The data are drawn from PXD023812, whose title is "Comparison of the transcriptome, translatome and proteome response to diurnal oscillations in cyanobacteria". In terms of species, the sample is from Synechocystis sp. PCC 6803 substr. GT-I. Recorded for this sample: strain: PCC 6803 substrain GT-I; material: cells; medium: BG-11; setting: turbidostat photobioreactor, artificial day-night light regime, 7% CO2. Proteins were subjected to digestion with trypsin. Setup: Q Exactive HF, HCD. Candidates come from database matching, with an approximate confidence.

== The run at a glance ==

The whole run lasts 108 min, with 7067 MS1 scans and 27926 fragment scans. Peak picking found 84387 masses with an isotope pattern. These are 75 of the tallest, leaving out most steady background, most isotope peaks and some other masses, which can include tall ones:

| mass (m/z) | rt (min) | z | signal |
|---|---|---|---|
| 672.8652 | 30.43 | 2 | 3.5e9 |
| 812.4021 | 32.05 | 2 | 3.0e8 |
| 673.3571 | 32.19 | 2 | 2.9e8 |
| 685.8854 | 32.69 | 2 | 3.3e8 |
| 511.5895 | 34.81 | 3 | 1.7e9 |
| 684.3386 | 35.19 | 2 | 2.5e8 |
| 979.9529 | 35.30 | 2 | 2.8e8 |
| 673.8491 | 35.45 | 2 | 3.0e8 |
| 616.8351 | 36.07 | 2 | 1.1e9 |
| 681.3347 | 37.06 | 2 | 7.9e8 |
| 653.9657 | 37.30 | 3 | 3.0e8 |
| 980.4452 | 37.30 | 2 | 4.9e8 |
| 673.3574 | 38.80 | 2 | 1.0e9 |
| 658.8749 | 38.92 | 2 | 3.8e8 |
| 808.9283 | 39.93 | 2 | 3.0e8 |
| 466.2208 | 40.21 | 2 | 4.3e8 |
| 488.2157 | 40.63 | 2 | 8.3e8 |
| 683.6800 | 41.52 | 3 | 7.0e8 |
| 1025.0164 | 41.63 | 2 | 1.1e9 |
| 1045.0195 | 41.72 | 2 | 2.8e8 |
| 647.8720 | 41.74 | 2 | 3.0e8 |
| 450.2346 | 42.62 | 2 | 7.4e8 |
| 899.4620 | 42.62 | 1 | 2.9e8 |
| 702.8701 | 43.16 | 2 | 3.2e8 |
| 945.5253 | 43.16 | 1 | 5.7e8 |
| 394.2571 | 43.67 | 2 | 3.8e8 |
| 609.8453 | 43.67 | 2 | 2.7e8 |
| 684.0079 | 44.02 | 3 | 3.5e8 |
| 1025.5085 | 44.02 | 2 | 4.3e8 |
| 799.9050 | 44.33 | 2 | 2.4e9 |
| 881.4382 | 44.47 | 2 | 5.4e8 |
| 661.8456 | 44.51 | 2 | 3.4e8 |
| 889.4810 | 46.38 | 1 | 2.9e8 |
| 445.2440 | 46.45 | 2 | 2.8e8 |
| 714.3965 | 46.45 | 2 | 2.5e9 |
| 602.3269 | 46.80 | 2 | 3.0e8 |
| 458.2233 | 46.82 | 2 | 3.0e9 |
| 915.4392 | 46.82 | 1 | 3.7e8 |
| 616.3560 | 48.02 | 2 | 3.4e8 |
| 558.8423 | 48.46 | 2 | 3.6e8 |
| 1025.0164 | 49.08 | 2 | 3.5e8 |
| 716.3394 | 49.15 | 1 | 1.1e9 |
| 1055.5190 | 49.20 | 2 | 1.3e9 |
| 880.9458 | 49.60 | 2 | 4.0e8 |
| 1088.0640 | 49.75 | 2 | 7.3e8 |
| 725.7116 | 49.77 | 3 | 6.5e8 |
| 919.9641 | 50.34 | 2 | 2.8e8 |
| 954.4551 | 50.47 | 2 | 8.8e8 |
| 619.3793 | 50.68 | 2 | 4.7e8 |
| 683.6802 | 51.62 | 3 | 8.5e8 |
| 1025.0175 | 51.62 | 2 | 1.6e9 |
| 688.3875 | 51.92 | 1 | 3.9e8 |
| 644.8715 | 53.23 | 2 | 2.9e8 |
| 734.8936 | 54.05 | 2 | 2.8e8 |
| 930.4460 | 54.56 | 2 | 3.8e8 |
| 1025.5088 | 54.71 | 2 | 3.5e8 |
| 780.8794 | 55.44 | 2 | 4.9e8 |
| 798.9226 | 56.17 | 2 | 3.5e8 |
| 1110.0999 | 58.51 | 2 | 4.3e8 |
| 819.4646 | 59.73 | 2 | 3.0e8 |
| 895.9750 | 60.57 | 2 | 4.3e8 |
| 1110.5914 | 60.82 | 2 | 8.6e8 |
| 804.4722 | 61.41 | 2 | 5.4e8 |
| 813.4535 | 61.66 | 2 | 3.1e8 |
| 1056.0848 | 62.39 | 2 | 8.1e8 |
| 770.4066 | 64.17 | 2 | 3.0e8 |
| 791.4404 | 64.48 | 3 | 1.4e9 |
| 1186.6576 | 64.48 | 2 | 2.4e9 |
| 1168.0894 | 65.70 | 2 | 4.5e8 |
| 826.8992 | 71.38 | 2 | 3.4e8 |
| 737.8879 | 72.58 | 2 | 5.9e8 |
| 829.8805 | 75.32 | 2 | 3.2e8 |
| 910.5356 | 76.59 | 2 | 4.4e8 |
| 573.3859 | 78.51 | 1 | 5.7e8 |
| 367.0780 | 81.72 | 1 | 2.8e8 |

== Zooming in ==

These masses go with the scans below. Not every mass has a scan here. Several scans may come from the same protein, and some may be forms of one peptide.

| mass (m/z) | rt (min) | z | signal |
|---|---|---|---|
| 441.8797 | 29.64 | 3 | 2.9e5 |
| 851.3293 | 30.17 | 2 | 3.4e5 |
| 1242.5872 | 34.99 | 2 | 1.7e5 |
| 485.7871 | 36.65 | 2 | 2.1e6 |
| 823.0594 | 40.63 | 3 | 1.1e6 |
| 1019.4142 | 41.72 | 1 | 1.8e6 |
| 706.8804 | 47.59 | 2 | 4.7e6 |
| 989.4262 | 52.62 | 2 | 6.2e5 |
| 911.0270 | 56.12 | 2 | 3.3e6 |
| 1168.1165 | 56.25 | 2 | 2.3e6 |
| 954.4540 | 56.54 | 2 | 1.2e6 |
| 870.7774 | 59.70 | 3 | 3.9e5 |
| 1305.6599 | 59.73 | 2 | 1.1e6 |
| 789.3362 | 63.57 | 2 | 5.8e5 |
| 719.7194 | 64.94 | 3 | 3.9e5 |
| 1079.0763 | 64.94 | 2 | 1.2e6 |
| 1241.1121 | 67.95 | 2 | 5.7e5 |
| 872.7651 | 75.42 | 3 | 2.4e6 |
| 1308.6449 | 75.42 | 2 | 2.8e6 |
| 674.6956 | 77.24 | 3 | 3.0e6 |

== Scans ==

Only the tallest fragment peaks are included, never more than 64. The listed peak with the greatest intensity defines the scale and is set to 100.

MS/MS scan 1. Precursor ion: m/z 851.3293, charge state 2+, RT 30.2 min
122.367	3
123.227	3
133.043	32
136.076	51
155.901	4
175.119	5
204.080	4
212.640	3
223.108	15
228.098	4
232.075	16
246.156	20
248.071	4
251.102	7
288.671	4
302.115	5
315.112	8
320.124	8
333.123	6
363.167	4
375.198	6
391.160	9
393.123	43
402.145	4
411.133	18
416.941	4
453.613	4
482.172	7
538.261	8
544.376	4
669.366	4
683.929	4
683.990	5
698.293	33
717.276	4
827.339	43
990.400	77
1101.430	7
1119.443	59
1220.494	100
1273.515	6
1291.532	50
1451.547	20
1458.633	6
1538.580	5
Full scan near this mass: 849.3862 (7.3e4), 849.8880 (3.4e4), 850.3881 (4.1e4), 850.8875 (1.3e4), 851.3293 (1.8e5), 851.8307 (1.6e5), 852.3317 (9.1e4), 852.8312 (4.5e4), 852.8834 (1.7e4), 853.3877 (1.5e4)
Peptide call: YSC[Carbamidomethyl]ATEYEC[Carbamidomethyl]YEAR [high]
Explained peaks:
- y9, 1220.494
- y7, 990.400
- y8, 1119.443
- Imm-Y, 136.076
- y10, 1291.532
- b3-H2O, 393.123
- y6, 827.339
- y5, 698.293
- Imm-C(cam), 133.043
- y2, 246.156
- y11, 1451.547
- b3, 411.133
- internal C[Carbamidomethyl]A, 232.075
- a2, 223.108
- y4, 538.261
- internal C[Carbamidomethyl]AT-H2O, 315.112
- b4, 482.172
- y8-H2O, 1101.430
- b2, 251.102
- y10-H2O, 1273.515
- y3, 375.198
- internal C[Carbamidomethyl]AT, 333.123
- y1, 175.119
- y12, 1538.580
- internal SC[Carbamidomethyl], 248.071
- y11-H2O++, 717.276
- internal C[Carbamidomethyl]A-CO, 204.080

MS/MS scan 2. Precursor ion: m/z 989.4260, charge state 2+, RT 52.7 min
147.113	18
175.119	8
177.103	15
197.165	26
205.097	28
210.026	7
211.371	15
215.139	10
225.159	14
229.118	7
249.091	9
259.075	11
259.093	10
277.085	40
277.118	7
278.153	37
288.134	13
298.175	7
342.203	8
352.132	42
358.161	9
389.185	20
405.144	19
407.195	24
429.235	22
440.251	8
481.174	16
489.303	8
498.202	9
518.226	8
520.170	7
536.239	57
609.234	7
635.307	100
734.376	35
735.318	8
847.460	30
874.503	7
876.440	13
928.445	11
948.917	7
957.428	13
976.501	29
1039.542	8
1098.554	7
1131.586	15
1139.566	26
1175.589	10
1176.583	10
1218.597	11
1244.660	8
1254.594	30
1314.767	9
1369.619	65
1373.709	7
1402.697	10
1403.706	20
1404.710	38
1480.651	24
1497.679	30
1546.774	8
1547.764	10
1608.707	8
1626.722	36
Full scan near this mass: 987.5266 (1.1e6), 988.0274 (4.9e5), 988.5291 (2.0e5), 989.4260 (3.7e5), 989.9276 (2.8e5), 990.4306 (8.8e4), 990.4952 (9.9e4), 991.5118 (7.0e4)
Peptide call: GFM[Oxidation]EQDDYELVVEEMK [high]
Explained peaks:
- y5, 635.307
- y11, 1369.619
- y4, 536.239
- b3, 352.132
- internal M[Oxidation]E, 277.085
- y2, 278.153
- y13, 1626.722
- y6, 734.376
- y12, 1497.679
- y7, 847.460
- y10, 1254.594
- y8, 976.501
- b2, 205.097
- y9, 1139.566
- y3, 407.195
- y12-NH3, 1480.651
- y3-H2O, 389.185
- internal M[Oxidation]EQ, 405.144
- y1, 147.113
- b4, 481.174
- a2, 177.103
- precursor-CH4SO++, 957.428
- b3-CH4SO, 288.134
- internal M[Oxidation]E-H2O, 259.075
- internal EE, 259.093
- internal VEE, 358.161
- internal M[Oxidation]E-CO, 249.091
- y4-H2O, 518.226
- y13-H2O, 1608.707
- internal ELV, 342.203
- b5, 609.234
- internal M[Oxidation]EQD, 520.170
- internal VE, 229.118

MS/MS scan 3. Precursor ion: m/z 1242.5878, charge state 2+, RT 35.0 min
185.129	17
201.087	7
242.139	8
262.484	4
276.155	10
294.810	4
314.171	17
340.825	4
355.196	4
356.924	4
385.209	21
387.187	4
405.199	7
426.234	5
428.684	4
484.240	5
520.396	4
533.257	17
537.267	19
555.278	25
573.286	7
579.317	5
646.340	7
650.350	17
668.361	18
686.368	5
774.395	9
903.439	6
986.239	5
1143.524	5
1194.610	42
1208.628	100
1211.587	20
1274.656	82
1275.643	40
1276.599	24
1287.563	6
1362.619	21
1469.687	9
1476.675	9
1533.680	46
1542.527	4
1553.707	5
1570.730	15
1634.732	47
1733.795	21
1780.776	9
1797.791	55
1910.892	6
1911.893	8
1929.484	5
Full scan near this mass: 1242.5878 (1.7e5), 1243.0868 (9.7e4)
Peptide call: LAEASTIYTGNSPQM[Oxidation]EQLQEEK selected as M+1 [high]
Explained peaks:
- y15, 1797.791
- y14, 1634.732
- y13, 1533.680
- b6-H2O, 555.278
- y11, 1362.619
- b4, 385.209
- y15-CH4SO, 1733.795
- y10-CH4SO, 1211.587
- b7-H2O, 668.361
- y4, 533.257
- b2, 185.129
- b3, 314.171
- y14-CH4SO, 1570.730
- y2, 276.155
- y13-CH4SO, 1469.687
- y15-NH3, 1780.776
- y6, 774.395
- y12, 1476.675
- y16 isotope, 1911.893
- y5, 646.340
- b6, 573.286
- internal AE, 201.087
- y3, 405.199
- y16, 1910.892
- y7, 903.439
- b7, 686.368
- y3-H2O, 387.187

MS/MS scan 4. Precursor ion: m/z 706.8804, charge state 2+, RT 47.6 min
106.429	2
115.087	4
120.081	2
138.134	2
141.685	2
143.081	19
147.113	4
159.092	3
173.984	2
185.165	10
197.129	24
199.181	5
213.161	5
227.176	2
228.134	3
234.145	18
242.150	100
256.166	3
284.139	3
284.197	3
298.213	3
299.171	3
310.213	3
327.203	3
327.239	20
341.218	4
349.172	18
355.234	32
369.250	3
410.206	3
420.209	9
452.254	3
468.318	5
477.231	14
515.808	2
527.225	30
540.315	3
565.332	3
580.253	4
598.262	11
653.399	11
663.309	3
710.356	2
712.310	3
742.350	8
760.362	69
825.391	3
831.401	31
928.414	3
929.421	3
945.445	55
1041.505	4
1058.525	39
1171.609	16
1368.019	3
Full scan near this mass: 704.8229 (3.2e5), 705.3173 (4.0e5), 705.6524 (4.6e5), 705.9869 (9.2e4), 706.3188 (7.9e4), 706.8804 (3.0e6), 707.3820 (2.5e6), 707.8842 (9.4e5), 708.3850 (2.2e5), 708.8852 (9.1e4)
Peptide call: AAVILNAPWGAN[Deamidated]SK [high]
Explained peaks:
- b3, 242.150
- y7, 760.362
- y9, 945.445
- y10, 1058.525
- b4, 355.234
- y8, 831.401
- internal PWGAN[Deamidated], 527.225
- a4, 327.239
- b2, 143.081
- y3, 349.172
- y2, 234.145
- y11, 1171.609
- y5, 477.231
- b7, 653.399
- internal VI-CO, 185.165
- y4, 420.209
- y7-H2O, 742.350
- internal VI, 213.161
- b5, 468.318
- internal IL-CO, 199.181
- internal ILN, 341.218
- y10-NH3, 1041.505
- y1, 147.113
- a2, 115.087
- Imm-W, 159.092
- internal PW, 284.139
- internal LN, 228.134
- internal AVI, 284.197
- internal LNA, 299.171
- y6, 663.309
- y9-NH3 isotope, 929.421
- y9-NH3, 928.414
- b6-NH3, 565.332
- internal IL, 227.176

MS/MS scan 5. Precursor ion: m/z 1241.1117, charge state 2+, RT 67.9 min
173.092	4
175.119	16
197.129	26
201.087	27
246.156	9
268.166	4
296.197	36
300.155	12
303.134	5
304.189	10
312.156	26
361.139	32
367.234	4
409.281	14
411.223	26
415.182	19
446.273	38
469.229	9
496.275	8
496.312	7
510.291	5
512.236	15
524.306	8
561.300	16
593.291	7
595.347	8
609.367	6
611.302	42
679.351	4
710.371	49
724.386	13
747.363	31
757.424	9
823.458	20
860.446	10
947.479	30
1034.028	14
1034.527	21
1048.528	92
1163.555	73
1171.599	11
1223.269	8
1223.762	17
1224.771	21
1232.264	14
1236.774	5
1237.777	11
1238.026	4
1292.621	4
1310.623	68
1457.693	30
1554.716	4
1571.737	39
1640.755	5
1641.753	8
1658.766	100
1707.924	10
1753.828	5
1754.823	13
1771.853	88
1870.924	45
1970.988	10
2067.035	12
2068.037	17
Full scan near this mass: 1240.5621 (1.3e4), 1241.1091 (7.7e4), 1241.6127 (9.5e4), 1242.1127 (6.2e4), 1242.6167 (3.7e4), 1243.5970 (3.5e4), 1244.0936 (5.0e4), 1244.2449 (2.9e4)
Peptide call: AEVDPVVLSNFFN[Deamidated]TSLGEDSLAR [high]
Explained peaks:
- y15, 1658.766
- y10, 1048.528
- y16, 1771.853
- y11, 1163.555
- y12, 1310.623
- b7, 710.371
- y17, 1870.924
- b6, 611.302
- y14, 1571.737
- y4, 446.273
- internal PVV, 296.197
- y7, 747.363
- y9, 947.479
- y13, 1457.693
- b2, 201.087
- internal PV, 197.129
- internal VDP, 312.156
- internal VDPV, 411.223
- y19++ isotope, 1034.527
- b8, 823.458
- b4, 415.182
- y19 isotope, 2068.037
- y5, 561.300
- y1, 175.119
- b5, 512.236
- y19++, 1034.028
- internal PVVL, 409.281
- y16-NH3, 1754.823
- b3, 300.155
- y19, 2067.035
- b11, 1171.599
- y8, 860.446
- y2, 246.156
- y15-NH3, 1641.753
- b6-H2O, 593.291
- internal PVVLS, 496.312
- y15-H2O, 1640.755
- y16-H2O, 1753.828
- y14-NH3, 1554.716
- y12-H2O, 1292.621
- a2, 173.092

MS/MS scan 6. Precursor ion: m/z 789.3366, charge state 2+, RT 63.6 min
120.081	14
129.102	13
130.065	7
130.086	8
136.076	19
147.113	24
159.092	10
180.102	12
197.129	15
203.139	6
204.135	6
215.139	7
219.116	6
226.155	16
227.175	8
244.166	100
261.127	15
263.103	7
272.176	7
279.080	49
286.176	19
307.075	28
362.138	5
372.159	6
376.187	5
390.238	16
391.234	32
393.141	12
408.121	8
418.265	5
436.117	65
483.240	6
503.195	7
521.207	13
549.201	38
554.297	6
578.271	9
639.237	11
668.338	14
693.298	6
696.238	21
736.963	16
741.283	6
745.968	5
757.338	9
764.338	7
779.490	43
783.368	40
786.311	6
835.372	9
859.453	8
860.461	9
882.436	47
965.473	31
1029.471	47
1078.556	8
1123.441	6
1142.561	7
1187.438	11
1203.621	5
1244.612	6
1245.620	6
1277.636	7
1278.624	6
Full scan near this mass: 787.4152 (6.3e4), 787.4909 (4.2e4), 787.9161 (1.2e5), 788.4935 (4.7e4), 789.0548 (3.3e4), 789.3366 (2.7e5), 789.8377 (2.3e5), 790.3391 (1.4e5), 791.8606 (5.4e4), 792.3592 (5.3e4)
Peptide call: C[Pyro-carbamidomethyl]YEIM[Oxidation]VDNYFPK [medium]
Explained peaks:
- y2, 244.166
- b3, 436.117
- a2, 279.080
- y7, 882.436
- y8, 1029.471
- y6, 783.368
- b4, 549.201
- y3, 391.234
- y8-CH4SO, 965.473
- b2, 307.075
- y1, 147.113
- b5, 696.238
- Imm-Y, 136.076
- y2-H2O, 226.155
- internal IM[Oxidation], 261.127
- y5, 668.338
- Imm-F, 120.081
- a4, 521.207
- y1-H2O, 129.102
- internal DNY, 393.141
- b9, 1187.438
- precursor-CH4SO++, 757.338
- y1-NH3, 130.086
- y9-CH4SO, 1078.556
- a3, 408.121
- y9, 1142.561
- y4, 554.297
- b9-CH4SO, 1123.441
- internal M[Oxidation]VD, 362.138

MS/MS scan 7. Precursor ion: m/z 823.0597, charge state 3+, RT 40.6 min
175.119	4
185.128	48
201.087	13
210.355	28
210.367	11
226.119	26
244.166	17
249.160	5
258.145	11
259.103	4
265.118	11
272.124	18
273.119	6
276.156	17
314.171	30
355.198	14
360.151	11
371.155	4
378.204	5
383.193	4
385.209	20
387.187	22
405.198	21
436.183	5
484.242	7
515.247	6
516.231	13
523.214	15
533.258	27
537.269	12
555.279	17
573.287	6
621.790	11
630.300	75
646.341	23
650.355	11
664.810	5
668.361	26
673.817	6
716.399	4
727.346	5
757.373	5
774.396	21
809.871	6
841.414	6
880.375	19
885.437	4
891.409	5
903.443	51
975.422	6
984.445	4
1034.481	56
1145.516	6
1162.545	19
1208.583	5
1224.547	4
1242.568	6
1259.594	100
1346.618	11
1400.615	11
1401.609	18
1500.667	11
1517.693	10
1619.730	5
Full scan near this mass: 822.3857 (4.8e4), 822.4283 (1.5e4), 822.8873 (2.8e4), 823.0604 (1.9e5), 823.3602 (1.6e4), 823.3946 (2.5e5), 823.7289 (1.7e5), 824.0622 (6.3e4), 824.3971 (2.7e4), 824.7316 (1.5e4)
Peptide call: LAEASTIYTGNSPQMEQLQEEK [high]
Explained peaks:
- y10, 1259.594
- y10++, 630.300
- y8, 1034.481
- y7, 903.443
- b2, 185.128
- b3, 314.171
- y4, 533.258
- internal PQ, 226.119
- b7-H2O, 668.361
- y5, 646.341
- y3-H2O, 387.187
- y6, 774.396
- y3, 405.198
- b4, 385.209
- y9, 1162.545
- internal AEA, 272.124
- y2, 276.156
- b6-H2O, 555.279
- internal AE, 201.087
- y4-NH3, 516.231
- y10-NH3++, 621.790
- internal TGNS, 360.151
- y11, 1346.618
- y13-NH3, 1500.667
- y2-H2O, 258.145
- internal YT, 265.118
- y13, 1517.693
- y14++, 809.871
- internal TGN, 273.119
- y10-NH3, 1242.568
- b6, 573.287
- y11++, 673.817
- y9-NH3, 1145.516
- y4-H2O, 515.247
- internal PQMEQL, 727.346
- b12, 1208.583
- y11-H2O++, 664.810
- internal YTGN, 436.183
- y15++, 891.409
- y6-NH3, 757.373
- internal TIY, 378.204
- internal GNS, 259.103
- y7-H2O, 885.437

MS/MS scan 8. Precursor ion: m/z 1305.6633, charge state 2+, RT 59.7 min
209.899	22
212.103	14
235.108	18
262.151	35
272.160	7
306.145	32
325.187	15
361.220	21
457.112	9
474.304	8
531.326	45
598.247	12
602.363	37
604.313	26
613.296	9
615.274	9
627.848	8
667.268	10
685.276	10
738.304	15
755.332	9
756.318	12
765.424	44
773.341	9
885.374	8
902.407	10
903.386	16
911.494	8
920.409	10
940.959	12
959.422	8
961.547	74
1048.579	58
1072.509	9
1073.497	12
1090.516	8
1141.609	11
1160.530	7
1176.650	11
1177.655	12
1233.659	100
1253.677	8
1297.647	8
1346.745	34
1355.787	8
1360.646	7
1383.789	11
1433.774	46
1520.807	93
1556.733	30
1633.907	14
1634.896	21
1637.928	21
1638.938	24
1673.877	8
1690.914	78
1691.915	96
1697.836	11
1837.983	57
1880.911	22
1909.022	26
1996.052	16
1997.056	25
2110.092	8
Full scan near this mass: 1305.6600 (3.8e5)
Peptide call: TGIDNNSAFGLSSLGQSPVYAGLVSR [high]
Explained peaks:
- y12, 1233.659
- y17 isotope, 1691.915
- y15, 1520.807
- y17, 1690.914
- y9, 961.547
- y10, 1048.579
- y18, 1837.983
- y14, 1433.774
- y5, 531.326
- y7, 765.424
- y6, 602.363
- y2, 262.151
- y13, 1346.745
- internal SAF, 306.145
- y19, 1909.022
- y20 isotope, 1997.056
- y3, 361.220
- internal YA, 235.108
- b9-NH3, 903.386
- y20, 1996.052
- b6-NH3, 598.247
- b8-NH3, 756.318
- b11-NH3, 1073.497
- b7-NH3, 685.276
- b9, 920.409
- b9-H2O, 902.407
- b11-H2O, 1072.509
- b8, 773.341
- b8-H2O, 755.332
- b6, 615.274
- b10-H2O, 959.422
- y4, 474.304
- b11, 1090.516
- y21, 2110.092
- y17-NH3, 1673.877
- b12-NH3, 1160.530
- b14-NH3, 1360.646
- b3, 272.160

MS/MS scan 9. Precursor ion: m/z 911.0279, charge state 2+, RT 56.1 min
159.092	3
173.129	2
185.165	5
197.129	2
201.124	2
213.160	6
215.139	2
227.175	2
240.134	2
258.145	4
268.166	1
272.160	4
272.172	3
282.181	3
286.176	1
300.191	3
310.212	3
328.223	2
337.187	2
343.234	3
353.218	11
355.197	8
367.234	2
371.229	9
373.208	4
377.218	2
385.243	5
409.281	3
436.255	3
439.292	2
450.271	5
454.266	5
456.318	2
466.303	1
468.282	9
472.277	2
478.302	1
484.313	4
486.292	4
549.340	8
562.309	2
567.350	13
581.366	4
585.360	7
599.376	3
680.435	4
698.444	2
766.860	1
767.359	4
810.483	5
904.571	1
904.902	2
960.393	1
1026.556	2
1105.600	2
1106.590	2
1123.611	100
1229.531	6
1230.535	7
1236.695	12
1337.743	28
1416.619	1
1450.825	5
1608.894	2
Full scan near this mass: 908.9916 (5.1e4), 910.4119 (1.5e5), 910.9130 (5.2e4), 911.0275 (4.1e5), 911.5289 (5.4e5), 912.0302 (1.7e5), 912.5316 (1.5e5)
Peptide call: LVSAITLPDTPINTLPR [high]
Explained peaks:
- y10, 1123.611
- y12, 1337.743
- b6-H2O, 567.350
- y11, 1236.695
- b4-H2O, 353.218
- b4, 371.229
- b6, 585.360
- b2, 213.160
- y7, 810.483
- a2, 185.165
- y13, 1450.825
- b7-H2O, 680.435
- b5, 484.313
- internal SAI, 272.160
- internal SAIT, 373.208
- internal VSA, 258.145
- internal ITL-H2O, 310.212
- b3-H2O, 282.181
- b3, 300.191
- y2, 272.172
- a4, 343.234
- y9, 1026.556
- a5, 456.318
- internal IT, 215.139
- y10-NH3, 1106.590
- internal VSA-H2O, 240.134
- y10++, 562.309
- y15, 1608.894
- b7, 698.444
- internal ITL, 328.223
- internal IT-H2O, 197.129
- y10-H2O, 1105.600
- internal AIT-H2O, 268.166
- b5-H2O, 466.303
- internal AIT, 286.176

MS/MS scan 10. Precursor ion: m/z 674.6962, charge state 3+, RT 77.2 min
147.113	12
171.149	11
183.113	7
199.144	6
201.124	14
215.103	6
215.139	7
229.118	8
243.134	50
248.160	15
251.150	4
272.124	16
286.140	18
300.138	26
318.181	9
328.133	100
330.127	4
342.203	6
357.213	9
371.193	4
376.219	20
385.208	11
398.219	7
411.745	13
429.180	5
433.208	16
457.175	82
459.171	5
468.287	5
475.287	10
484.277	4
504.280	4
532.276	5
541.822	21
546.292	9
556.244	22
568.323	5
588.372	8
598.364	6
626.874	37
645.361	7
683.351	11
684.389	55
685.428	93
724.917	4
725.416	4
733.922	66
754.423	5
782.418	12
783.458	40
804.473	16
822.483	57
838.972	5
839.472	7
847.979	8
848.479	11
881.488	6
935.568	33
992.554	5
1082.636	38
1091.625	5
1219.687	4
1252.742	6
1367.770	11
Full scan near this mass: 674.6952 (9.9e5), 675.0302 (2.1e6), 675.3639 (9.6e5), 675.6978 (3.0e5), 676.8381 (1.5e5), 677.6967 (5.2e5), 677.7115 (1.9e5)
Peptide call: C[Pyro-carbamidomethyl]ALEVVDGLFLHPLVGATK [medium]
Explained peaks:
- b3, 328.133
- y7, 685.428
- b4, 457.175
- y14++, 733.922
- y8, 822.483
- y13++, 684.389
- internal LE, 243.134
- y15++, 783.458
- y10, 1082.636
- y12++, 626.874
- y9, 935.568
- a3, 300.138
- b5, 556.244
- y10++, 541.822
- y4, 376.219
- internal DGL, 286.140
- internal VDG, 272.124
- internal DGLF, 433.208
- y8-H2O, 804.473
- y2, 248.160
- internal EV-CO, 201.124
- y8++, 411.745
- y1, 147.113
- internal VV-CO, 171.149
- y13, 1367.770
- internal VDGL, 385.208
- y16++ isotope, 848.479
- y5, 475.287
- internal GLF, 318.181
- internal EV, 229.118
- y16++, 847.979
- y6, 588.372
- y16-H2O++ isotope, 839.472
- internal LE-CO, 215.139
- internal FLH, 398.219
- internal LEV, 342.203
- internal VD, 215.103
- y11++, 598.364
- internal VV, 199.144
- y12, 1252.742
- y16-H2O++, 838.972
- y9++, 468.287
- a4, 429.180
- internal VVDG, 371.193
- y14-NH3++, 725.416
- internal LH, 251.150
- y14-H2O++, 724.917

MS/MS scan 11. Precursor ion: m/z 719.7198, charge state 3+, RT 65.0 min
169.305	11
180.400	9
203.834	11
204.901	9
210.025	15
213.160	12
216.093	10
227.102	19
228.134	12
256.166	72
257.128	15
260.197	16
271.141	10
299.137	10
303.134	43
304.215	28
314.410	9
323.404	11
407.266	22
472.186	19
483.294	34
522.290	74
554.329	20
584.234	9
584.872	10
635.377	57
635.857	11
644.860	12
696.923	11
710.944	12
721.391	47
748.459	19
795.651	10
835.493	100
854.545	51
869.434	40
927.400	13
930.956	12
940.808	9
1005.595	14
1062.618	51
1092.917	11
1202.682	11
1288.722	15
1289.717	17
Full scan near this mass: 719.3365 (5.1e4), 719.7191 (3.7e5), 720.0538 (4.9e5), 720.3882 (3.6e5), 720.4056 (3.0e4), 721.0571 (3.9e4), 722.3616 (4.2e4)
Peptide call: AAIVQAAEDPEGGLSLIN[Deamidated]FIK [high]
Explained peaks:
- y7, 835.493
- y4, 522.290
- b3, 256.166
- y5, 635.377
- y10, 1062.618
- b9, 869.434
- b5, 483.294
- y3, 407.266
- b6, 554.329
- internal PE, 227.102
- y6, 748.459
- y12 isotope, 1289.717
- y2, 260.197
- y12, 1288.722
- y9, 1005.595
- internal VQ, 228.134
- y12++, 644.860
- internal IV, 213.160
- y12-H2O++, 635.857
- internal QAA, 271.141

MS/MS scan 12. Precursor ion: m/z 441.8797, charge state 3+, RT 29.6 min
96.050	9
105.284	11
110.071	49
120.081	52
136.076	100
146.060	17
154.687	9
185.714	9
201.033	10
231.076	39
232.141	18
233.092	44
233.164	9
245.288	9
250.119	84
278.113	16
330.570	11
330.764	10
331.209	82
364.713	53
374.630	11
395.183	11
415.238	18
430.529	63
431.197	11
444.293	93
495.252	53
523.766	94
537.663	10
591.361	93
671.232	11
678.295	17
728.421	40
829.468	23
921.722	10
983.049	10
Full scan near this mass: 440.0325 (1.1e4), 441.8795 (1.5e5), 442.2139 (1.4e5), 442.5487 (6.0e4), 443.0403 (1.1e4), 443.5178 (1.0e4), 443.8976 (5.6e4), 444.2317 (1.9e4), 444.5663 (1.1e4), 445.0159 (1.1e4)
Peptide call: NYGC[Carbamidomethyl]THFIVGR [high]
Explained peaks:
- Imm-Y, 136.076
- y9++, 523.766
- y4, 444.293
- y5, 591.361
- a2, 250.119
- y3, 331.209
- y6++, 364.713
- y8++, 495.252
- Imm-F, 120.081
- Imm-H, 110.071
- y6, 728.421
- y7, 829.468
- y2, 232.141
- y7++, 415.238
- b2, 278.113

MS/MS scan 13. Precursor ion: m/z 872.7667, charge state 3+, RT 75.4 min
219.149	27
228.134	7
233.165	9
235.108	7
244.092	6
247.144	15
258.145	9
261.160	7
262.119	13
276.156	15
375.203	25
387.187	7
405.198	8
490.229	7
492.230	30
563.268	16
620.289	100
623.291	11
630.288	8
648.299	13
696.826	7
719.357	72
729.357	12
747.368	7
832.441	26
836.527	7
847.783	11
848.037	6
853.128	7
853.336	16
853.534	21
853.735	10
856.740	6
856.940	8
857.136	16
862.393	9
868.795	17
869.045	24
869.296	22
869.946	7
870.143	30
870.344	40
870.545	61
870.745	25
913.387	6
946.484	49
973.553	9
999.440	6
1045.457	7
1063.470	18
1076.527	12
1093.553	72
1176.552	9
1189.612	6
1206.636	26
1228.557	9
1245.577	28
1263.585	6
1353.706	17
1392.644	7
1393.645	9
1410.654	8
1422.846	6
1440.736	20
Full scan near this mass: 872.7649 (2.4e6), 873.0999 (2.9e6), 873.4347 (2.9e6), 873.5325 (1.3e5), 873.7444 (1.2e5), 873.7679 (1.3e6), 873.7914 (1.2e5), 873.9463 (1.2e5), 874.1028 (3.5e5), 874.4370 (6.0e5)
Peptide call: FVQDGTVDSNLSFLFNLVGASEEK [high]
Explained peaks:
- y6, 620.289
- y7, 719.357
- y10, 1093.553
- y9, 946.484
- y4, 492.230
- b12-H2O, 1245.577
- a2, 219.149
- y11, 1206.636
- y8, 832.441
- b3, 375.203
- y13, 1440.736
- b10, 1063.470
- y12, 1353.706
- y5, 563.268
- b2, 247.144
- y2, 276.156
- internal FN, 262.119
- b6, 648.299
- b7-H2O, 729.357
- y10-NH3, 1076.527
- b11, 1176.552
- b8, 862.393
- y2-H2O, 258.145
- b13-H2O isotope, 1393.645
- internal FL-CO, 233.165
- y3, 405.198
- b6-H2O, 630.288
- b13, 1410.654
- internal VQ, 228.134
- y3-H2O, 387.187
- b7, 747.368
- b13-H2O, 1392.644
- internal FL, 261.160
- b4, 490.229
- internal SF, 235.108
- b10-H2O, 1045.457
- internal QD, 244.092
- y11-NH3, 1189.612
- b12, 1263.585

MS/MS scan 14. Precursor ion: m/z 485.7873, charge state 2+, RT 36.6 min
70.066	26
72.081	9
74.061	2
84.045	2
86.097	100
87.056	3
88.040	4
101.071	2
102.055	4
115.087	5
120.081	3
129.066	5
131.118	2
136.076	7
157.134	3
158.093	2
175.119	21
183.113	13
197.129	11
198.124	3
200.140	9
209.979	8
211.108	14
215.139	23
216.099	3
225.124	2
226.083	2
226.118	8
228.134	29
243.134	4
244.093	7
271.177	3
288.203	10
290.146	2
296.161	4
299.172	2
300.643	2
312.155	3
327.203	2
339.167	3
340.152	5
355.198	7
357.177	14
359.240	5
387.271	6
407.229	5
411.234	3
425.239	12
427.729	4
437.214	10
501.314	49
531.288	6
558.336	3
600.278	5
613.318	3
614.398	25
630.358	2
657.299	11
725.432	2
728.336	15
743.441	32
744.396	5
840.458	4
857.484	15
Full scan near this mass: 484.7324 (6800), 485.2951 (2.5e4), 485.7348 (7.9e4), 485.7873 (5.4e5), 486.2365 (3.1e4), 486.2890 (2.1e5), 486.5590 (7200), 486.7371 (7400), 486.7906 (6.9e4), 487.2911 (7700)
Peptide call: LNEINVLR [high]
Explained peaks:
- Imm-L/I, 86.097
- y4, 501.314
- y6, 743.441
- b2, 228.134
- y5, 614.398
- internal EI-CO, 215.139
- y1, 175.119
- y7, 857.484
- b3, 357.177
- b2-NH3, 211.108
- y2, 288.203
- a2, 200.140
- Imm-V, 72.081
- internal NE, 244.093
- y3, 387.271
- b3-NH3, 340.152
- internal EI, 243.134
- y7-NH3, 840.458
- Imm-E, 102.055
- internal NE-CO, 216.099
- Imm-N, 87.056
- y2-NH3, 271.177
- b3-H2O, 339.167
- y1-NH3, 158.093
- y6-H2O, 725.432
- internal NE-H2O, 226.083
- internal EI-H2O, 225.124
- Imm-E-H2O, 84.045
- internal INV, 327.203

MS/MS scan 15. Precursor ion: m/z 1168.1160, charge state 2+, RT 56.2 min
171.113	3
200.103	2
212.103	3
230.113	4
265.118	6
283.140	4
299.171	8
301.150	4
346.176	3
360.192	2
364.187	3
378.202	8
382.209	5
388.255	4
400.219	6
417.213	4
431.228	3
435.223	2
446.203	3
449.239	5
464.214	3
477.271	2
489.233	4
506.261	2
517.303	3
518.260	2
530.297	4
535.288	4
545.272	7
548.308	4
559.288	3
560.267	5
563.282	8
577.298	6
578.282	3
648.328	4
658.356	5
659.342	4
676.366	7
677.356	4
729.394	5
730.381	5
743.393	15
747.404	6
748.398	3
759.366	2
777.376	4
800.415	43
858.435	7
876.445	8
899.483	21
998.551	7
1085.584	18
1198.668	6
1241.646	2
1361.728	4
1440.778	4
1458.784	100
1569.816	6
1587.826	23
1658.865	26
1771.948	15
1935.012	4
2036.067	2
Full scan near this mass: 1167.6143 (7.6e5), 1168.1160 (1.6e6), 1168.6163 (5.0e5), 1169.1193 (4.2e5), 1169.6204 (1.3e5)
Peptide call: no reliable match

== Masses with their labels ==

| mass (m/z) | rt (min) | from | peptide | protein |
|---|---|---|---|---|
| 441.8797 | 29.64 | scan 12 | NYGC[Carbamidomethyl]THFIVGR | sat |
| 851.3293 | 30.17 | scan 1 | YSC[Carbamidomethyl]ATEYEC[Carbamidomethyl]YEAR | thyX |
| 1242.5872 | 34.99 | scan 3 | LAEASTIYTGNSPQM[Oxidation]EQLQEEK selected as M+1 | epsB |
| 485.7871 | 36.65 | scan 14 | LNEINVLR | epsB |
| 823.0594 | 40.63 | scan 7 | LAEASTIYTGNSPQMEQLQEEK | epsB |
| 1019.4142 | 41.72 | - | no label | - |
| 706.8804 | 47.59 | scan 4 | AAVILNAPWGAN[Deamidated]SK | Slr1506 protein (P73946) |
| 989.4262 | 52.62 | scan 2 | GFM[Oxidation]EQDDYELVVEEMK | sat |
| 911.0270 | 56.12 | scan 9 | LVSAITLPDTPINTLPR | epsB |
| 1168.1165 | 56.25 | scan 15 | no label | - |
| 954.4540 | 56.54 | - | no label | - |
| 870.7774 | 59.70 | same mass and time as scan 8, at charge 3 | TGIDNNSAFGLSSLGQSPVYAGLVSR | epsB |
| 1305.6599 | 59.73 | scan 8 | TGIDNNSAFGLSSLGQSPVYAGLVSR | epsB |
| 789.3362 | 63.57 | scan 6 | C[Pyro-carbamidomethyl]YEIM[Oxidation]VDNYFPK (uncertain) | sat, if the peptide is right |
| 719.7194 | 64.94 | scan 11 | AAIVQAAEDPEGGLSLIN[Deamidated]FIK | Slr1506 protein (P73946) |
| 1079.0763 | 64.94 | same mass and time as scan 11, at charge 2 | AAIVQAAEDPEGGLSLIN[Deamidated]FIK | Slr1506 protein (P73946) |
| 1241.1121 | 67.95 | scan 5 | AEVDPVVLSNFFN[Deamidated]TSLGEDSLAR | Slr1506 protein (P73946) |
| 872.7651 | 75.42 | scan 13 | FVQDGTVDSNLSFLFNLVGASEEK | Slr1506 protein (P73946) |
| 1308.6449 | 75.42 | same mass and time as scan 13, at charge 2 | FVQDGTVDSNLSFLFNLVGASEEK | Slr1506 protein (P73946) |
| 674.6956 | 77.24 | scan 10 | C[Pyro-carbamidomethyl]ALEVVDGLFLHPLVGATK (uncertain) | sat, if the peptide is right |

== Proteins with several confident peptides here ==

- Scans 2 and 12: 2 peptides of Sulfate adenylyltransferase (sat, P74241). These scans cover residues 61-76 and 283-293 of its 390 residues. Scans 6 and 10 may belong here too.
- Scans 3, 7, 8, 9 and 14: 4 peptides of Exopolysaccharide export protein (epsB, P72877). These scans cover residues 238-245, 266-291, 299-320 and 438-454 of its 756 residues.
- Scans 4, 5, 11 and 13: 4 peptides of Slr1506 protein (slr1506, P73946). These scans cover residues 99-122, 134-170 and 175-195 of its 622 residues.